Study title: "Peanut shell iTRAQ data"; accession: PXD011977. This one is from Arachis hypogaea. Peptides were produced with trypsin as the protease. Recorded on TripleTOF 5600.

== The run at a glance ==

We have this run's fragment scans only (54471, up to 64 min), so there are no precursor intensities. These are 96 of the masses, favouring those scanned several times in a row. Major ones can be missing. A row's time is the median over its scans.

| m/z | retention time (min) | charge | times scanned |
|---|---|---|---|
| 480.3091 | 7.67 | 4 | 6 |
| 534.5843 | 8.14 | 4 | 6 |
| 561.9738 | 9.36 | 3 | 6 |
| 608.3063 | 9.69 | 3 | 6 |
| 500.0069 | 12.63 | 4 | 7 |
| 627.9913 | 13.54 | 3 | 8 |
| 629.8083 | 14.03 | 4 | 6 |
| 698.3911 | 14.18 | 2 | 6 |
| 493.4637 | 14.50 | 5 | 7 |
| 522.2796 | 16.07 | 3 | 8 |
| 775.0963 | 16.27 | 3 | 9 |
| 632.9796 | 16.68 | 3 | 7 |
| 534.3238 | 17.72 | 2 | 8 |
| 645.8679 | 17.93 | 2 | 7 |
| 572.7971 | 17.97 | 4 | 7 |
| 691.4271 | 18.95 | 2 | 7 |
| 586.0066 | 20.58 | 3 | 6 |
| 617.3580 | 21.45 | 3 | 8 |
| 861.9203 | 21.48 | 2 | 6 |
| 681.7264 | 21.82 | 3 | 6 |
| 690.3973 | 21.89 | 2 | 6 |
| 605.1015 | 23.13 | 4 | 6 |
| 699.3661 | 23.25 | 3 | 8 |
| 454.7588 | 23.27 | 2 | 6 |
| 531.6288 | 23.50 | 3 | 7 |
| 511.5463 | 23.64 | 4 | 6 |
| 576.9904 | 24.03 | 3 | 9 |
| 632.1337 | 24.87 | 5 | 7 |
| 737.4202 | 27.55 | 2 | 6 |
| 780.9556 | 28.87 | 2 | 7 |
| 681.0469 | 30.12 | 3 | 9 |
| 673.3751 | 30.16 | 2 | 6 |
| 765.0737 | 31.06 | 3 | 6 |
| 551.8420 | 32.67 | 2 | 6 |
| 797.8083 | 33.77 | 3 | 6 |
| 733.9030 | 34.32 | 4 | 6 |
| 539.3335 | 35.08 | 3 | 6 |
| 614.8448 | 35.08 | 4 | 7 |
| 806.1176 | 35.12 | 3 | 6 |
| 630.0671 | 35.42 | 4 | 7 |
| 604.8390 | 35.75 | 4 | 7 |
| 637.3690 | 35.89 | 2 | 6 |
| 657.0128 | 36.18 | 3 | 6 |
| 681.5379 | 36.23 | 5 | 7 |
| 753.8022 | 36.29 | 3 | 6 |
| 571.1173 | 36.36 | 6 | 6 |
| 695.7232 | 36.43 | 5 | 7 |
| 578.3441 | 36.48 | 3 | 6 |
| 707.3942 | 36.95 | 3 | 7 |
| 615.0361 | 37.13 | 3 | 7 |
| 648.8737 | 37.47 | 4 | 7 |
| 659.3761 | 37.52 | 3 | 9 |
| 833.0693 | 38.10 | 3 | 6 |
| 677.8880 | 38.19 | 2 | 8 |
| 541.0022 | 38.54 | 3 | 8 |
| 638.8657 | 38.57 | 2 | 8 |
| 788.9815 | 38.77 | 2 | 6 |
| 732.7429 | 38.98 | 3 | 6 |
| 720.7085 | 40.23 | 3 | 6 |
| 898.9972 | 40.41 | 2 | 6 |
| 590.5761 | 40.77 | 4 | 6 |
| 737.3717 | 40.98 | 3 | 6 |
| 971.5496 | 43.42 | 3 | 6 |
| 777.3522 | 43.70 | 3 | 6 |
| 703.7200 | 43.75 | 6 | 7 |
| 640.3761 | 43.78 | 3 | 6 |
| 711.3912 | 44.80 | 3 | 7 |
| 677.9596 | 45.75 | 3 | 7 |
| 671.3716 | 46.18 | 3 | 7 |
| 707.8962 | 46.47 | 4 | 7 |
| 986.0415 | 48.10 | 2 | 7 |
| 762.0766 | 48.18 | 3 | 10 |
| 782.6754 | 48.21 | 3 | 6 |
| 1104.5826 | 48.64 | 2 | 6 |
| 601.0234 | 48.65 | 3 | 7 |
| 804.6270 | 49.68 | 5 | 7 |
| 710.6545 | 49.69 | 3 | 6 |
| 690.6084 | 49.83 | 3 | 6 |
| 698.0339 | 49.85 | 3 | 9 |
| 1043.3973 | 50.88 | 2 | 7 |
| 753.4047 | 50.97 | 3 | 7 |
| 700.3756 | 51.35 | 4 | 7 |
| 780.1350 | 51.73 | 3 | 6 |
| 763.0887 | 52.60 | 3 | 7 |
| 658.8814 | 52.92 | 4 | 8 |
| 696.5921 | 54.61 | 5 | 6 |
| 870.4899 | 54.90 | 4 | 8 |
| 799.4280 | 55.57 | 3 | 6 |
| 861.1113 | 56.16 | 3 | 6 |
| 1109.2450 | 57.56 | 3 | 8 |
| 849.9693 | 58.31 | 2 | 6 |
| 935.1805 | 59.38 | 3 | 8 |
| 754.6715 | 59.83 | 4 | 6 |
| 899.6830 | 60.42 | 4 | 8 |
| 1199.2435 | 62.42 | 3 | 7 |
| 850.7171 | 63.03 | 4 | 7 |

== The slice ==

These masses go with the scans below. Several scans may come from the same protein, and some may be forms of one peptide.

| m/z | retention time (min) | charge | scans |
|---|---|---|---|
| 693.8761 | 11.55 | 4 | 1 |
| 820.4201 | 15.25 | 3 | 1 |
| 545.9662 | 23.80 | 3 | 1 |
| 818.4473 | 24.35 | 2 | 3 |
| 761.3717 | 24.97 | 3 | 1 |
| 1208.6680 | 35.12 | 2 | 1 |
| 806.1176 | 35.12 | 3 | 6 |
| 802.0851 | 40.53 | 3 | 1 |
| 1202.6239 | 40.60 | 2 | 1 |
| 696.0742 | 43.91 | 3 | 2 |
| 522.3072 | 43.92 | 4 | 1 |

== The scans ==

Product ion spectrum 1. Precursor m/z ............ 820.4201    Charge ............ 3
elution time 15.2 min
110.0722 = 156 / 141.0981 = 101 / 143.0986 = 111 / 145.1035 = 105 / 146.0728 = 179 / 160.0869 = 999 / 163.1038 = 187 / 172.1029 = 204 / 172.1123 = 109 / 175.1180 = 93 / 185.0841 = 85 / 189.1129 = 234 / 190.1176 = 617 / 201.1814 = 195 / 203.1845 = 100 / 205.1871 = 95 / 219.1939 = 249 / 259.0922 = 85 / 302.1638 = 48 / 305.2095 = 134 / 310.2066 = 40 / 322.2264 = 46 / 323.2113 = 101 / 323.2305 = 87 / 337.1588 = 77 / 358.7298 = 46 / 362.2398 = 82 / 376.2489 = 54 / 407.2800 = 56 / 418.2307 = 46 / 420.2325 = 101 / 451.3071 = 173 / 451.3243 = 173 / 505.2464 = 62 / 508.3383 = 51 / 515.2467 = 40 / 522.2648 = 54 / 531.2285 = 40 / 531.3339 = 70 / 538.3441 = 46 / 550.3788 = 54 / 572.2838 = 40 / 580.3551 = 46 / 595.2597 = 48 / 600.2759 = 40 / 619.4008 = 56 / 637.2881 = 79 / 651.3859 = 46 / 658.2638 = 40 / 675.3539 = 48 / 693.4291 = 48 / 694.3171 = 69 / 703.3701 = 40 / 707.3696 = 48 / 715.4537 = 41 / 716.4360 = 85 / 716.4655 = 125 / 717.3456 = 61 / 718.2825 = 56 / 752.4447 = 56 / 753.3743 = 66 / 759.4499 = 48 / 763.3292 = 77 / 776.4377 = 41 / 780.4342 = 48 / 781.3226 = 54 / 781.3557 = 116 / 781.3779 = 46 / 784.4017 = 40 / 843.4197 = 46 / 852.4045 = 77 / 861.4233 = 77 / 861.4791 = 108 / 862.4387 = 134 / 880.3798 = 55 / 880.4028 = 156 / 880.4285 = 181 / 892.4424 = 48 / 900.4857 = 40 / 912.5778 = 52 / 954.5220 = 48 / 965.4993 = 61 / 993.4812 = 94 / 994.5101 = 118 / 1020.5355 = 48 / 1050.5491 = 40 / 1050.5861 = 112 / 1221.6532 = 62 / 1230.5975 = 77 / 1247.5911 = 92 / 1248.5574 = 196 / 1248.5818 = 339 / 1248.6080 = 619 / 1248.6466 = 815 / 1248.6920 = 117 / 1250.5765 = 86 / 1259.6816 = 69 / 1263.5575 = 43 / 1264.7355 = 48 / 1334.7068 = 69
Candidates:
1) (+304.21)-GC(+57.02)DGSVLLDSTPSNTAEK(+304.21) [probable]
Peak identities: 451.3243 y1 | 880.4028 b6 | 781.3557 b5 | 1050.5861 y7 | 993.4812 b7 | 362.2398 b1 | 637.2881 b3 | 763.3292 b5-H2O | 694.3171 b4 | 965.4993 a7 | 752.4447 y4 | 522.2648 b2 | 651.3859 y3 | 580.3551 y2

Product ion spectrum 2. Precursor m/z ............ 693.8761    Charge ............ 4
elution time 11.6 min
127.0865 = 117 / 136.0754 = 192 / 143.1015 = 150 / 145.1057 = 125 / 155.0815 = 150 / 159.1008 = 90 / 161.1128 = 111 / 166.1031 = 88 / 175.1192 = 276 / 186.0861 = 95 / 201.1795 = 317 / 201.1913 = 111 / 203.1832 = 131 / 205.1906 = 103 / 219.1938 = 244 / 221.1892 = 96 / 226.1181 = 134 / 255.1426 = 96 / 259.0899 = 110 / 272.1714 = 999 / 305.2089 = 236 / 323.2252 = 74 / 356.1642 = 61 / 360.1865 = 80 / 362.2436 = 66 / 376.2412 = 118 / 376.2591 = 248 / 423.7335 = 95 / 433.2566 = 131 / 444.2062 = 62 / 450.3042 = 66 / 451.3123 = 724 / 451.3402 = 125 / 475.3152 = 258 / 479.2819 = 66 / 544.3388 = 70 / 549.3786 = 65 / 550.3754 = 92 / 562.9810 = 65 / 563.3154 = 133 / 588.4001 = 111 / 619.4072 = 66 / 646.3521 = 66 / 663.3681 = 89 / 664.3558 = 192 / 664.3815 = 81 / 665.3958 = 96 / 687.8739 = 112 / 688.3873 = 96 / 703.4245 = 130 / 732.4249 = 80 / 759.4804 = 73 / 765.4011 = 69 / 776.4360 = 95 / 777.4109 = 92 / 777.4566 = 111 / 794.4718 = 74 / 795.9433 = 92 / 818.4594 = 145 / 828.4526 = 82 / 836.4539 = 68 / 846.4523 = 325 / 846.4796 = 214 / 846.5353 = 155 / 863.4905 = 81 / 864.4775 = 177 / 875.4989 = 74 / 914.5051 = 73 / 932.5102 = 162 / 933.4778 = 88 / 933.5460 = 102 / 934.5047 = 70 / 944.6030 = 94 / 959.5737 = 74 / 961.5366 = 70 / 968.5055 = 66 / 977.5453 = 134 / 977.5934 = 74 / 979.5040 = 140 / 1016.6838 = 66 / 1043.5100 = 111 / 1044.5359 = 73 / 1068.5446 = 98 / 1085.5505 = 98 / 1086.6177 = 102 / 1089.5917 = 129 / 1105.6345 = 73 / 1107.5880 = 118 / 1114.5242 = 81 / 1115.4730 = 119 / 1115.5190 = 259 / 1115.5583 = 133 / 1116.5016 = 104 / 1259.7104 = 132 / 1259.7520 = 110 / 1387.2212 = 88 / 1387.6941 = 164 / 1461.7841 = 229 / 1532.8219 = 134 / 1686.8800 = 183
Candidates:
1) (+304.21)-AVLDDGGPGPGASN(+0.98)GDAAVAARPK(+304.21) [probable]
Peak identities: 451.3123 y1 | 475.3152 b2 | 305.2089 cleaved tag | 1461.7841 y12 | 1686.8800 y15 | 932.5102 b7 | 846.5353 y5 | 818.4594 b5 | 226.1181 PGA internal | 1532.8219 y13 | 703.4245 b4 | 376.2412 b1 | 687.8739 y11^2 | 588.4001 b3 | 1259.7520 y10 | 1068.5446 b9-H2O | 914.5051 b7-H2O | 544.3388 y8^2 | 562.9810 y15^3

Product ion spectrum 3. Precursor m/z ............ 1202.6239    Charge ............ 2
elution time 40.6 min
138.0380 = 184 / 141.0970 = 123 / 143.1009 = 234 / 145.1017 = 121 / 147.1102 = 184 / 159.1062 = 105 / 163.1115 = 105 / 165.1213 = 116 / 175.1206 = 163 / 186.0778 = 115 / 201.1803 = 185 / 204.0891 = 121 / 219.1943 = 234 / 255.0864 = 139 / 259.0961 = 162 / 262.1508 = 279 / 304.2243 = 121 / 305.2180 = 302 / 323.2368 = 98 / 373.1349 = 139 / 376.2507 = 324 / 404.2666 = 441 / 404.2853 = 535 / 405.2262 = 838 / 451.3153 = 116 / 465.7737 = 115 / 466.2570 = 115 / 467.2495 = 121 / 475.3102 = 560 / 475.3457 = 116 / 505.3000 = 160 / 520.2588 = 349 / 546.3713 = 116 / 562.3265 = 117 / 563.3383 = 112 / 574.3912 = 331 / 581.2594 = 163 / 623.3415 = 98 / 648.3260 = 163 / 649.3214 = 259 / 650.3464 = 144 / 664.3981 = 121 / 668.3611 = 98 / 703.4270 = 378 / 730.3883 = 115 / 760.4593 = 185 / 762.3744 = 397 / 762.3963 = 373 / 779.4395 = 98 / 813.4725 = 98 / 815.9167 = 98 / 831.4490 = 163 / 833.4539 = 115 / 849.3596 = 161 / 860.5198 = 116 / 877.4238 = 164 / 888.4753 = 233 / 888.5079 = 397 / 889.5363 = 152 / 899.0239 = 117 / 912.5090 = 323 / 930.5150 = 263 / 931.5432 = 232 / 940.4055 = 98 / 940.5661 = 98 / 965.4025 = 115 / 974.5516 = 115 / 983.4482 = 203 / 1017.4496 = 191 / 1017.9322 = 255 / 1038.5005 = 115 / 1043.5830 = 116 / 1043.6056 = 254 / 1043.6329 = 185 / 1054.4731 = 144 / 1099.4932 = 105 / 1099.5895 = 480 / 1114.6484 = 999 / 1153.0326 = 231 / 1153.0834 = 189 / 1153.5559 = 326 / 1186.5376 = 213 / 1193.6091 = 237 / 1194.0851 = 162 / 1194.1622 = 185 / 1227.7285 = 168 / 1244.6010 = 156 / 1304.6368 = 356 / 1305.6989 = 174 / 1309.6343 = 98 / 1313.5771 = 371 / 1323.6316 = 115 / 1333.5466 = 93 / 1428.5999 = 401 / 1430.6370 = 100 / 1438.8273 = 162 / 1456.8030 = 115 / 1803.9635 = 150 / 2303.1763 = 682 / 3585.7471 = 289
Candidates:
1) (+304.21)-VAVEGQPDSIVQDIEN(+0.98)MVR [confident]
Peak identities: 405.2262 y3 | 475.3102 b2 | 404.2853 b1 | 888.5079 b6 | 762.3744 y6 | 703.4270 b4 | 1304.6368 y11 | 520.2588 y4 | 574.3912 b3 | 1193.6091 prec-H2O^2 | 760.4593 b5 | 877.4238 y7 | 175.1206 y1 | 1194.0851 prec-NH3^2 | 860.5198 a6

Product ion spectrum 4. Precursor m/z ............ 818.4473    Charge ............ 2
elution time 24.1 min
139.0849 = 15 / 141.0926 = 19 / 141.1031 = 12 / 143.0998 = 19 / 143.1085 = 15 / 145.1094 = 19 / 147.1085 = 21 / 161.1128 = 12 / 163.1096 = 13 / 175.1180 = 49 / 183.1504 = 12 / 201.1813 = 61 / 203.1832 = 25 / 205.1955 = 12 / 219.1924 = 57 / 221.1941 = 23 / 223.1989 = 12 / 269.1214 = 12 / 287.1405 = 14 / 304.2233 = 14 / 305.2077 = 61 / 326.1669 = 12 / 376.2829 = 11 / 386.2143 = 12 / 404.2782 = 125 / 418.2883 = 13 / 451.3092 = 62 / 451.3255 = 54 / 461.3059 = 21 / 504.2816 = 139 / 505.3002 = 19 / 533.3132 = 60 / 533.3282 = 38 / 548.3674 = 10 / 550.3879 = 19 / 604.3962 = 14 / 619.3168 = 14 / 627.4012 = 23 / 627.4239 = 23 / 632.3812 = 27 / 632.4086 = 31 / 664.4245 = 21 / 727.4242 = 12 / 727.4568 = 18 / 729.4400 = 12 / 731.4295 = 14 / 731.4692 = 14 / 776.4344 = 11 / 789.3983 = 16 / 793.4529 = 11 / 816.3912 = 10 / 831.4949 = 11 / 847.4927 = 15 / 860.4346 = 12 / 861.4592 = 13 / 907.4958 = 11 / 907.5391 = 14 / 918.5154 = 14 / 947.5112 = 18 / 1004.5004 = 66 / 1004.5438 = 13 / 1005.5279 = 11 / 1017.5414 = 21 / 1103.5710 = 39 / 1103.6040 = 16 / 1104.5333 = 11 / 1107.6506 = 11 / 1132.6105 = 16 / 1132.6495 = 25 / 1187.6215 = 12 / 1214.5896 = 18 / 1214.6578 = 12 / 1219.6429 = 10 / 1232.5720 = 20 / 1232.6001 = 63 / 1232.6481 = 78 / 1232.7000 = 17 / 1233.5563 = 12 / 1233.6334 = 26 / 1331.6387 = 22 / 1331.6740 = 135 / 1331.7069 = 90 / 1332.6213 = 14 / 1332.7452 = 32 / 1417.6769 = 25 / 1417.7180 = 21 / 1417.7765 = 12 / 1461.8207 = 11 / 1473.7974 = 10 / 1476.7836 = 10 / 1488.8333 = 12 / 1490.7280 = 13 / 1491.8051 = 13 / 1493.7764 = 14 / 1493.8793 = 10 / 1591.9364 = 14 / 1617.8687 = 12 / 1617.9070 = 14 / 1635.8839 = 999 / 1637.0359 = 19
Candidates:
1) (+304.21)-VEVGSAAVDSLER [confident]
Peak identities: 1635.8839 prec | 504.2816 y4 | 404.2782 b1 | 1004.5004 y10 | 1232.6001 y12 | 175.1180 y1 | 1103.5710 y11 | 533.3282 b2 | 1332.7452 b11 | 632.3812 b3 | 1214.5896 y12-H2O | 789.3983 y7 | 1132.6105 b9 | 847.4927 b6 | 287.1405 y2-NH3 | 604.3962 a3 | 619.3168 y5 | 918.5154 b7 | 860.4346 y8 | 776.4344 b5 | 376.2829 a1 | 1219.6429 b10

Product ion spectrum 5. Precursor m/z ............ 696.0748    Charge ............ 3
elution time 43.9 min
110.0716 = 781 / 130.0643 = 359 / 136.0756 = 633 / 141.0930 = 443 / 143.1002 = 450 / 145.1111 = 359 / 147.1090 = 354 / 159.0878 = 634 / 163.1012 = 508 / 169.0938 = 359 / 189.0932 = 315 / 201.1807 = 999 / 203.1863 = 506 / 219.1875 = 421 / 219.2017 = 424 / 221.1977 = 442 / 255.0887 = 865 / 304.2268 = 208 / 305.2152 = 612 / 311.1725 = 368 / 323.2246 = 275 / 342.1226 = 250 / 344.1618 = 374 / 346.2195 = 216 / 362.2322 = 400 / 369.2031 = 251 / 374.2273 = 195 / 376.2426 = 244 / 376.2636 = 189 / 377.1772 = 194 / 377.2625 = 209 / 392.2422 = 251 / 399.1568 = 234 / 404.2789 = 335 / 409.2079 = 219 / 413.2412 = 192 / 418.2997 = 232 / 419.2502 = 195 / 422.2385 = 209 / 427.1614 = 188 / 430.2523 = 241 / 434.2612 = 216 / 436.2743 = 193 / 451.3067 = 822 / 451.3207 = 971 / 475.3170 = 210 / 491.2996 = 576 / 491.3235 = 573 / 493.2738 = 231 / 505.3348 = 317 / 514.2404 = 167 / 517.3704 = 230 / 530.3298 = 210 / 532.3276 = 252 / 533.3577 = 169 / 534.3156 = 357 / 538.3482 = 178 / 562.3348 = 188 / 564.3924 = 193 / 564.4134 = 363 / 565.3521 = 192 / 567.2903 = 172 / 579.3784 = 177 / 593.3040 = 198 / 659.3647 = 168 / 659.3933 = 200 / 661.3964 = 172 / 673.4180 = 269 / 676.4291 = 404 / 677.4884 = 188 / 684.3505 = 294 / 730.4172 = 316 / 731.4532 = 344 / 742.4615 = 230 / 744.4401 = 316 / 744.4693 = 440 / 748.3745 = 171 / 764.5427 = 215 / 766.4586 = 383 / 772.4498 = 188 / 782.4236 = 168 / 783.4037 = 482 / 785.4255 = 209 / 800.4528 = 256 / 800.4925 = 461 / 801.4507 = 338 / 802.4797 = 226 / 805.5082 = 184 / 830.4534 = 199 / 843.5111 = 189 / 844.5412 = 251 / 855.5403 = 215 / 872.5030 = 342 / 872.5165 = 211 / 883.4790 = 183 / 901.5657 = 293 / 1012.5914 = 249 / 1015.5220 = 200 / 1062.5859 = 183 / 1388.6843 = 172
Candidates:
1) (+304.21)-GPAEAAVDAVHSLLK(+304.21) [probable]
Peak identities: 451.3207 y1 | 110.0716 imm H | 305.2152 cleaved tag | 362.2322 b1 | 801.4507 b6 | 730.4172 b5 | 901.5657 y5 | 530.3298 b3 | 1015.5220 b8 | 564.3924 y2 | 677.4884 y3 | 659.3647 b4

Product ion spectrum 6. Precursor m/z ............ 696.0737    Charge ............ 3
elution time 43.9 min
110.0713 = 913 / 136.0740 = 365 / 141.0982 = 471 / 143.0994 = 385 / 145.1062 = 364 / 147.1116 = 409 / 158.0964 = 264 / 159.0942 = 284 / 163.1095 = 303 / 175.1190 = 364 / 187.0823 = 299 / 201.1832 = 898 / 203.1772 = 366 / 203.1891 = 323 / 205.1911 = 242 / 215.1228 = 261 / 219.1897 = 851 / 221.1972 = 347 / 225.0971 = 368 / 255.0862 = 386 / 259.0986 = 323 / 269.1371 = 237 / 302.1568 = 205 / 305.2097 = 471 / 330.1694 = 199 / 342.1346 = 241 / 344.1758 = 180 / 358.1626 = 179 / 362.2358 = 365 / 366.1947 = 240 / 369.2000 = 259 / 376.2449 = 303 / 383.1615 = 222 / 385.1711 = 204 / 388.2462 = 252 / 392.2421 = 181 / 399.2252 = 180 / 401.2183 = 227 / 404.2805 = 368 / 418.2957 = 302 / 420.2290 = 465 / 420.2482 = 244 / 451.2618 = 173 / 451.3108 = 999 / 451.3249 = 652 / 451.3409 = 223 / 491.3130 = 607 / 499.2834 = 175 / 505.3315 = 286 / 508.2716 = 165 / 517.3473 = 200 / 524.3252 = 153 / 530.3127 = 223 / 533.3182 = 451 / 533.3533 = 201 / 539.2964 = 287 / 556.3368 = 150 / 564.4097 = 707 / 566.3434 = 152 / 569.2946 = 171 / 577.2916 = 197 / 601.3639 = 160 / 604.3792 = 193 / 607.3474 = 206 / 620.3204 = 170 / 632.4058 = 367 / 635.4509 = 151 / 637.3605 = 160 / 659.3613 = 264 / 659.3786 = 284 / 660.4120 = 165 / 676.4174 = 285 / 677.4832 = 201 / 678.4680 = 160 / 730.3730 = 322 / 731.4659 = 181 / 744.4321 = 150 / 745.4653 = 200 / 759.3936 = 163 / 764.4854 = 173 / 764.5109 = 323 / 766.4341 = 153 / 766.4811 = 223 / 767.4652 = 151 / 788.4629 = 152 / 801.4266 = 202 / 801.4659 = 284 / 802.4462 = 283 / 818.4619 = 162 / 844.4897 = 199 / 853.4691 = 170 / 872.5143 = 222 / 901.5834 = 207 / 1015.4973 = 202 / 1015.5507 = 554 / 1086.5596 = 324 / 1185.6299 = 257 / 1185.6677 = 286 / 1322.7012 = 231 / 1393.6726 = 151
The same precursor as scan 5 and at about the same time. Recurring here: that scan's b1, b4, y1, y3 and y5.
Candidates:
1) (+304.21)-GPAEAAVDAVHSLLK(+304.21) [confident]
Peak identities: 110.0713 imm H | 564.4097 y2 | 451.3249 y1 | 1015.5507 b8 | 362.2358 b1 | 1086.5596 b9 | 764.5109 y4 | 659.3613 b4 | 1185.6299 b10 | 1322.7012 b11 | 901.5834 y5 | 801.4266 b6 | 677.4832 y3 | 818.4619 b14^2

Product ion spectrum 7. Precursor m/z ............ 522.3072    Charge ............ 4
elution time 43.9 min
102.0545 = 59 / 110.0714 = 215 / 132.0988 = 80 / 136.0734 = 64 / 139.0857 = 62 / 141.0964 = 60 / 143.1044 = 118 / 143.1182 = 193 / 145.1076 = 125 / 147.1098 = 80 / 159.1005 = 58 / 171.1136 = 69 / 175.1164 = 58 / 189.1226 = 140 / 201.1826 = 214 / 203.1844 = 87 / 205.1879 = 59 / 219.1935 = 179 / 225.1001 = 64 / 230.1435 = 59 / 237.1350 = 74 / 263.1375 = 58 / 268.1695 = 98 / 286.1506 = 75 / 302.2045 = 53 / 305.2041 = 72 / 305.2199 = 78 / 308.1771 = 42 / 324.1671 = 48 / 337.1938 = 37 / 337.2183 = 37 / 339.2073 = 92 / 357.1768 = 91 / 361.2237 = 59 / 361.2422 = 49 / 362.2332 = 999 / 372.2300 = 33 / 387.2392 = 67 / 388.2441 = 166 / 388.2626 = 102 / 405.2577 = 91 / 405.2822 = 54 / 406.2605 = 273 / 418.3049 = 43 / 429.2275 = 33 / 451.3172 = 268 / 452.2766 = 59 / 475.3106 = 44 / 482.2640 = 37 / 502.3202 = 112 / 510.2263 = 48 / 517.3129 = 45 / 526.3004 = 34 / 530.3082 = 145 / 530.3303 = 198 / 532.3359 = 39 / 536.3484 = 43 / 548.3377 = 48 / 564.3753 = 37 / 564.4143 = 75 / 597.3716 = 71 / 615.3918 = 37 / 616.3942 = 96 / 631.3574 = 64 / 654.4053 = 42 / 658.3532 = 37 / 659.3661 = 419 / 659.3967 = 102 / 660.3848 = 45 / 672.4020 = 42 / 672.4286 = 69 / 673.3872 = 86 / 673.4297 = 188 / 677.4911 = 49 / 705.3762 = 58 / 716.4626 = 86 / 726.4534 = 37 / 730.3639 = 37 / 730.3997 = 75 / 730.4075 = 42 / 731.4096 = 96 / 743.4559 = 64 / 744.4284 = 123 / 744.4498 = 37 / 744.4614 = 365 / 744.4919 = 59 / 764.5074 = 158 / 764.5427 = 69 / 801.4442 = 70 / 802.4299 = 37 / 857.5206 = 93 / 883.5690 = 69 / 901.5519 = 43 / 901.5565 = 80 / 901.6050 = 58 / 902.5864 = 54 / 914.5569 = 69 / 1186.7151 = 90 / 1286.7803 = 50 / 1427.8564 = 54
Same neutral mass as scan 6, at another charge and at about the same time. The peaks in common include that scan's b1, b4, b6, y1, y3 and y4.
Candidates:
1) (+304.21)-GPAEAAVDAVHSLLK(+304.21) [confident]
Peak identities: 362.2332 b1 | 659.3661 b4 | 451.3172 y1 | 110.0714 imm H | 530.3303 b3 | 764.5074 y4 | 502.3202 a3 | 357.1768 AAVD internal | 1186.7151 y8 | 801.4442 b6 | 883.5690 y5-H2O | 102.0545 imm E | 705.3762 b12^2 | 1427.8564 y11 | 677.4911 y3 | 324.1671 VHS internal | 536.3484 y7^2 | 730.4075 b5

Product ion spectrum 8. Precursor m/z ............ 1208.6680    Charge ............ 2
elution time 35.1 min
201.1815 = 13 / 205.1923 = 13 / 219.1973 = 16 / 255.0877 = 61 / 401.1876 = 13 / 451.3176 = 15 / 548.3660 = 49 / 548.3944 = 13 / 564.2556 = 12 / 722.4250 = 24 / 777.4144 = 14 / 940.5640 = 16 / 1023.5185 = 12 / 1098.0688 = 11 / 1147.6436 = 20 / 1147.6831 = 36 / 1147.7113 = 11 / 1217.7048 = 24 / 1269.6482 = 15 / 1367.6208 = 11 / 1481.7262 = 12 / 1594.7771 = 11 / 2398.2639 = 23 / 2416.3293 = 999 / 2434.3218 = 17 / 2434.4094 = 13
Candidates:
1) (+304.21)-LRPTLFDVFGEDSSPK(+304.21) [probable]
Peak identities: 548.3660 y2 | 1147.6831 b7 | 722.4250 y4 | 1269.6482 y9 | 451.3176 y1 | 1023.5185 y7

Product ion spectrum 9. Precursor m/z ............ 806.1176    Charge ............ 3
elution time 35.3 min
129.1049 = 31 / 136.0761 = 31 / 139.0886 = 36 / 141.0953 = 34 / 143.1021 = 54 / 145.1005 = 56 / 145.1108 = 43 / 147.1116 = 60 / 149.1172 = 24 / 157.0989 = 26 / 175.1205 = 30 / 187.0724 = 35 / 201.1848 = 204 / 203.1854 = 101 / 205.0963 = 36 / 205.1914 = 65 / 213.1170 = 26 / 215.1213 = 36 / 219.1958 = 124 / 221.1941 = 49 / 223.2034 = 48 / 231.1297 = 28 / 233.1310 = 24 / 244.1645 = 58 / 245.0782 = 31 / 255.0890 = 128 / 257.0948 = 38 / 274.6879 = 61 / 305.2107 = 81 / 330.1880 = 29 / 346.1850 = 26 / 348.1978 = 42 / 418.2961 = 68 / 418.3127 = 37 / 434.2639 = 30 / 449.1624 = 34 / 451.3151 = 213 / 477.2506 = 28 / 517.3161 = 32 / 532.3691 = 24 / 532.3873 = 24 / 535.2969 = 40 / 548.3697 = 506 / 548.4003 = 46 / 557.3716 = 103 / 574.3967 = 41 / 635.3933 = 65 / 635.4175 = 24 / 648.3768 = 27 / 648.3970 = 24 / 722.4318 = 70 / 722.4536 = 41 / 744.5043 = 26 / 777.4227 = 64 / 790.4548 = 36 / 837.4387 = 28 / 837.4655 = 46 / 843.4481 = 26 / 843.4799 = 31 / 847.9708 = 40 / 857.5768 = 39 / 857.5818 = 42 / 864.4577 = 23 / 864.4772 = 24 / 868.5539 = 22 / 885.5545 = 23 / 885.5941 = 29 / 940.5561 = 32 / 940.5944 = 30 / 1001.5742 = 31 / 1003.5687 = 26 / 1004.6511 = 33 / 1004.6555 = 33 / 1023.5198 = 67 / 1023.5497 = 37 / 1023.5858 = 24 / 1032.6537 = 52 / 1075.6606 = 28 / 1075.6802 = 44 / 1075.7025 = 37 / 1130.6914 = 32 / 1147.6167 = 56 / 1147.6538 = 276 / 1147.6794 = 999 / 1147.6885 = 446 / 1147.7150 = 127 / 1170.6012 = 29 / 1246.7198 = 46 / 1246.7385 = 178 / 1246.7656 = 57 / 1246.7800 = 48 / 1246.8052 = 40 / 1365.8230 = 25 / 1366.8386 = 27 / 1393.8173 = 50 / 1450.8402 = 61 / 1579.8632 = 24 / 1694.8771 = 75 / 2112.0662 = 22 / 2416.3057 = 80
Same neutral mass as scan 8, at another charge and at about the same time. Recurring here: scan 8's b7, y1, y2, y4 and y7.
Candidates:
1) (+304.21)-LRPTLFDVFGEDSSPK(+304.21) [confident]
Peak identities: 1147.6794 b7 | 548.3697 y2 | 451.3151 y1 | 1246.7385 b8 | 557.3716 b2-NH3 | 305.2107 cleaved tag | 1694.8771 b12 | 722.4318 y4 | 418.2961 b1 | 1023.5198 y7 | 635.3933 y3 | 1450.8402 b10 | 274.6879 y2^2 | 1032.6537 b6 | 1393.8173 b9 | 837.4655 y5 | 857.5818 a5 | 574.3967 b2 | 847.9708 b12^2 | 205.0963 FG internal | 790.4548 b11^2 | 187.0724 GE internal | 449.1624 FGED internal | 1004.6555 a6 | 245.0782 ED internal | 885.5941 b5 | 1170.6012 y8 | 1365.8230 a9 | 1579.8632 b11 | 864.4577 y13-H2O^2 | 868.5539 b5-NH3

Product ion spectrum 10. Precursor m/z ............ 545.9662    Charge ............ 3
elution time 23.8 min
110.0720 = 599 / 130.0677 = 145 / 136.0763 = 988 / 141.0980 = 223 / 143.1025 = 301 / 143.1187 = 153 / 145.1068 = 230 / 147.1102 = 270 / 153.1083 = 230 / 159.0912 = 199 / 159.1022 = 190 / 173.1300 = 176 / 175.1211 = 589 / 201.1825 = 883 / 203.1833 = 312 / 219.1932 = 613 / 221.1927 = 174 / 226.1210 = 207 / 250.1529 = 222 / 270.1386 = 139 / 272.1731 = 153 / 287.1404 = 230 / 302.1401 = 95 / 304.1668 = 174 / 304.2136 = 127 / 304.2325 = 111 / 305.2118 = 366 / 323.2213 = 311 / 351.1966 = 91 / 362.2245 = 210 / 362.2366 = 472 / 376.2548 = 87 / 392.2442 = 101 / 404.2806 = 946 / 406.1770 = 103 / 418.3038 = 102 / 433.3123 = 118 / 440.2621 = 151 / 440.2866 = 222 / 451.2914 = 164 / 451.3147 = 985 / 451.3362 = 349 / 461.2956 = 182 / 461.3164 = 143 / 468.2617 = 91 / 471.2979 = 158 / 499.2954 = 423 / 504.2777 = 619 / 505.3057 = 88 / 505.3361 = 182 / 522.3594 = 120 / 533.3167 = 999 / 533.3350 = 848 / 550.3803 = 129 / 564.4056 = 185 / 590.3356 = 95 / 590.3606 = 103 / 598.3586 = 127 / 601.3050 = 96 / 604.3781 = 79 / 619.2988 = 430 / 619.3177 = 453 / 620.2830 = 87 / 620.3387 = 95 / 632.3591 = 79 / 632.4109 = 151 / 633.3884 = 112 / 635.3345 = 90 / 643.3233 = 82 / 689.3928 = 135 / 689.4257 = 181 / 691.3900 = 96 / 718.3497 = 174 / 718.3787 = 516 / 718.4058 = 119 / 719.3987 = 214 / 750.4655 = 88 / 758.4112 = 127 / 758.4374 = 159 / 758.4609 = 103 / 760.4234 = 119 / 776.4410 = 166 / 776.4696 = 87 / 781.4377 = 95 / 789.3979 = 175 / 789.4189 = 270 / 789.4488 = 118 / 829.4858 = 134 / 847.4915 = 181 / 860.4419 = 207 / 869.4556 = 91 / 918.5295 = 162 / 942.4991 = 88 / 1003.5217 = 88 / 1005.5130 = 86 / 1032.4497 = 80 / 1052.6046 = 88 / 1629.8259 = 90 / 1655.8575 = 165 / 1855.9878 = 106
Same neutral mass as scan 4, in a different charge state and at about the same time. Shared peaks include scan 4's b1, b2, b5, b6, b7, y1, y4 and y8.
Candidates:
1) (+304.21)-VEVGSAAVDSLER [confident]
Peak identities: 533.3167 b2 | 404.2806 b1 | 504.2777 y4 | 175.1211 y1 | 718.3787 y6 | 619.2988 y5 | 789.4189 y7 | 287.1404 y2-NH3 | 860.4419 y8 | 505.3361 a2 | 847.4915 b6 | 689.4257 b4 | 304.1668 y2 | 776.4410 b5 | 918.5295 b7 | 758.4374 b5-H2O | 829.4858 b6-H2O | 601.3050 y5-H2O

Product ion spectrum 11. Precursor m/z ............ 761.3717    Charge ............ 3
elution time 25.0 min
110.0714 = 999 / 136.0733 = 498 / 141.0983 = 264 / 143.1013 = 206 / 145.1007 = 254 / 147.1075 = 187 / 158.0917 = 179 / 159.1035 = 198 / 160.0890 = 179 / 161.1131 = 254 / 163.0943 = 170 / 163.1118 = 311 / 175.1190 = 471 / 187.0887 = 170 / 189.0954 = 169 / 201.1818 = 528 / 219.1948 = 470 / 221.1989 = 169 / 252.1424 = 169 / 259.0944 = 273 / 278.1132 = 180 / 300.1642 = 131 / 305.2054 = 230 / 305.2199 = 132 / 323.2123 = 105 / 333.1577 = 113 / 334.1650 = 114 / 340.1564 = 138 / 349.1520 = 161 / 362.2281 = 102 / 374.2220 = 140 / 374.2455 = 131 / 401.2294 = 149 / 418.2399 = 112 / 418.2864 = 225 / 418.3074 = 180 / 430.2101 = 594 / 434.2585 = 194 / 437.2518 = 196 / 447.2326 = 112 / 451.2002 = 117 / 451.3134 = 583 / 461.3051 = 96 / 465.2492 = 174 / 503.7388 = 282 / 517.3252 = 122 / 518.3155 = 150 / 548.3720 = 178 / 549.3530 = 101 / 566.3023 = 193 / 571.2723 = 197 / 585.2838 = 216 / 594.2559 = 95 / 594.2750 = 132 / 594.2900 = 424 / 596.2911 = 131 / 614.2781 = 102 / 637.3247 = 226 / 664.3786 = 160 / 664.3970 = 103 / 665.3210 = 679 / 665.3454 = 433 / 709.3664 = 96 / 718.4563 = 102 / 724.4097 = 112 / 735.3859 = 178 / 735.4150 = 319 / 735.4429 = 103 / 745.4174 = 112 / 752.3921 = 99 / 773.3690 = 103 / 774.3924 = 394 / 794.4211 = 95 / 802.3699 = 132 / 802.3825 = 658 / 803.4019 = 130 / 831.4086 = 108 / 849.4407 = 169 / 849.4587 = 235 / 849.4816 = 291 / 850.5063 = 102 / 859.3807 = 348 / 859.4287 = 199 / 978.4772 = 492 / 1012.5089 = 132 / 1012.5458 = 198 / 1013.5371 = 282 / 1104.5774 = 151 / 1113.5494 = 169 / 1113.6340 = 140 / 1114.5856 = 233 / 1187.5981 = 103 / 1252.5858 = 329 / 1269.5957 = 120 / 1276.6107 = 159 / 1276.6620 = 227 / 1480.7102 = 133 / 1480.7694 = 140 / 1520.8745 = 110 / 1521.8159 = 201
Candidates:
1) (+304.21)-C(+57.02)EAHGFYTYNAFVTAAR [confident]
Peak identities: 110.0714 imm H | 665.3210 b3 | 802.3825 b4 | 430.2101 b5^2 | 136.0733 imm Y | 175.1190 y1 | 594.2900 b2 | 774.3924 a4 | 1252.5858 b8-H2O | 735.4150 y7 | 503.7388 b6^2 | 849.4587 y8 | 637.3247 a3 | 437.2518 a1 | 158.0917 y1-NH3 | 465.2492 b1 | 1113.5494 y10 | 349.1520 YNA internal | 664.3786 y6 | 1276.6107 y11 | 1480.7102 y13 | 1012.5089 y9 | 300.1642 y3-NH3 | 333.1577 NAF internal | 418.2399 y4

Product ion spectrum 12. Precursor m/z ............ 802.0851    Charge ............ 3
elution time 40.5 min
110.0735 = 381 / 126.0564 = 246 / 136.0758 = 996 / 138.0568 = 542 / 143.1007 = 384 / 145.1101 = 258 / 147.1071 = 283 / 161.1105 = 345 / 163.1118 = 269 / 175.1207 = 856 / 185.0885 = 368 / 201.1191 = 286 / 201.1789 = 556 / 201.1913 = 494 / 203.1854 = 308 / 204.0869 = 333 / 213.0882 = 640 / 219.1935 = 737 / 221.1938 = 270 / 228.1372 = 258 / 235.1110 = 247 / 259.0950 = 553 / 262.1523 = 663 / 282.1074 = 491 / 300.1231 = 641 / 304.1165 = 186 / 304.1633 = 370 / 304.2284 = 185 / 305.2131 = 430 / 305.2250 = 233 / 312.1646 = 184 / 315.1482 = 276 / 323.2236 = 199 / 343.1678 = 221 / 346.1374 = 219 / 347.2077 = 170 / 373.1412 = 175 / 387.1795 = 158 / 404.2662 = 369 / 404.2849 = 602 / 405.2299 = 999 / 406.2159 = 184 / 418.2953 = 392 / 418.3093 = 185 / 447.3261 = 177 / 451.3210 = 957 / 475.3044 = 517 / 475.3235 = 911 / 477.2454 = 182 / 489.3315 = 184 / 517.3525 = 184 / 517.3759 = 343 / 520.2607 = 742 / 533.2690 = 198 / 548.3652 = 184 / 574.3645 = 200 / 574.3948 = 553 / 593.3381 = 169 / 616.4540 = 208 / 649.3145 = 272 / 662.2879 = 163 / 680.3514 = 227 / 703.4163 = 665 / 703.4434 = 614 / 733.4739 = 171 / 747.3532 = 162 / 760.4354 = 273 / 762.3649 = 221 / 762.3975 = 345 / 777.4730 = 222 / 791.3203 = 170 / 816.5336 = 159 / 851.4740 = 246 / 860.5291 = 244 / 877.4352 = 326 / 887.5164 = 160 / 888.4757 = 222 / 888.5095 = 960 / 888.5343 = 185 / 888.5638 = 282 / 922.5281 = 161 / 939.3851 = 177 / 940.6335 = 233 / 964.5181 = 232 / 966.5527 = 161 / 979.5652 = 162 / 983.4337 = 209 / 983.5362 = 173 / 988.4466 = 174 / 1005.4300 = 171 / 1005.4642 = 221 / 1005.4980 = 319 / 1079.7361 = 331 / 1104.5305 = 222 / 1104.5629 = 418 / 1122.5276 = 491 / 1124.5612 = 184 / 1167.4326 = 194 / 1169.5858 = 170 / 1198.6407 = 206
Same neutral mass as scan 3, in a different charge state and at about the same time. Shared peaks include scan 3's b1, b3, b4, b6, y1, y3 and y4.
Candidates:
1) (+304.21)-VAVEGQPDSIVQDIEN(+0.98)MVR [confident]
Peak identities: 405.2299 y3 | 888.5095 b6 | 475.3235 b2 | 175.1207 y1 | 520.2607 y4 | 703.4163 b4 | 300.1231 PDS internal | 404.2849 b1 | 574.3948 b3 | 305.2131 cleaved tag | 762.3975 y6 | 649.3145 y5 | 1104.5305 y9 | 1005.4642 y8 | 447.3261 a2 | 988.4466 y8-NH3

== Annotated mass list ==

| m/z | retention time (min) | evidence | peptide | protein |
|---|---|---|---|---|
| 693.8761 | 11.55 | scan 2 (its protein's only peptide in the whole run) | (+304.21)-AVLDDGGPGPGASN(+0.98)GDAAVAARPK(+304.21) | Vesicle-fusing ATPase (A0A445BWW9) (rests on one peptide) |
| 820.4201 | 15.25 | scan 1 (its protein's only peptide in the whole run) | (+304.21)-GC(+57.02)DGSVLLDSTPSNTAEK(+304.21) | Peroxidase (A0A444X4F6) (rests on one peptide) |
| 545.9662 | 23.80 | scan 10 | (+304.21)-VEVGSAAVDSLER | a variant or close relative of Dynamin-type G domain-containing protein (A0A444Z8B7) |
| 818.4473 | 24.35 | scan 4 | (+304.21)-VEVGSAAVDSLER | a variant or close relative of Dynamin-type G domain-containing protein (A0A444Z8B7) |
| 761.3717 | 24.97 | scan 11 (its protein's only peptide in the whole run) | (+304.21)-C(+57.02)EAHGFYTYNAFVTAAR | chi2;2 (rests on one peptide) |
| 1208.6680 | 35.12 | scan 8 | (+304.21)-LRPTLFDVFGEDSSPK(+304.21) | Peptidase C14 caspase domain-containing protein (A0A445AYU9) |
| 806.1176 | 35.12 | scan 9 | (+304.21)-LRPTLFDVFGEDSSPK(+304.21) | Peptidase C14 caspase domain-containing protein (A0A445AYU9) |
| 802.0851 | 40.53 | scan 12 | (+304.21)-VAVEGQPDSIVQDIEN(+0.98)MVR | Dynamin-type G domain-containing protein (A0A444Z8B7) |
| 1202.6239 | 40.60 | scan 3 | (+304.21)-VAVEGQPDSIVQDIEN(+0.98)MVR | Dynamin-type G domain-containing protein (A0A444Z8B7) |
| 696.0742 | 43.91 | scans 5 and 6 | (+304.21)-GPAEAAVDAVHSLLK(+304.21) | Dynamin-type G domain-containing protein (A0A444Z8B7) |
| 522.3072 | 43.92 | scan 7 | (+304.21)-GPAEAAVDAVHSLLK(+304.21) | Dynamin-type G domain-containing protein (A0A444Z8B7) |

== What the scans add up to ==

- Scans 3, 4, 5, 6, 7, 10 and 12: 3 peptides of Dynamin-type G domain-containing protein (Ahy_B05g078854, A0A444Z8B7) or of its close relatives.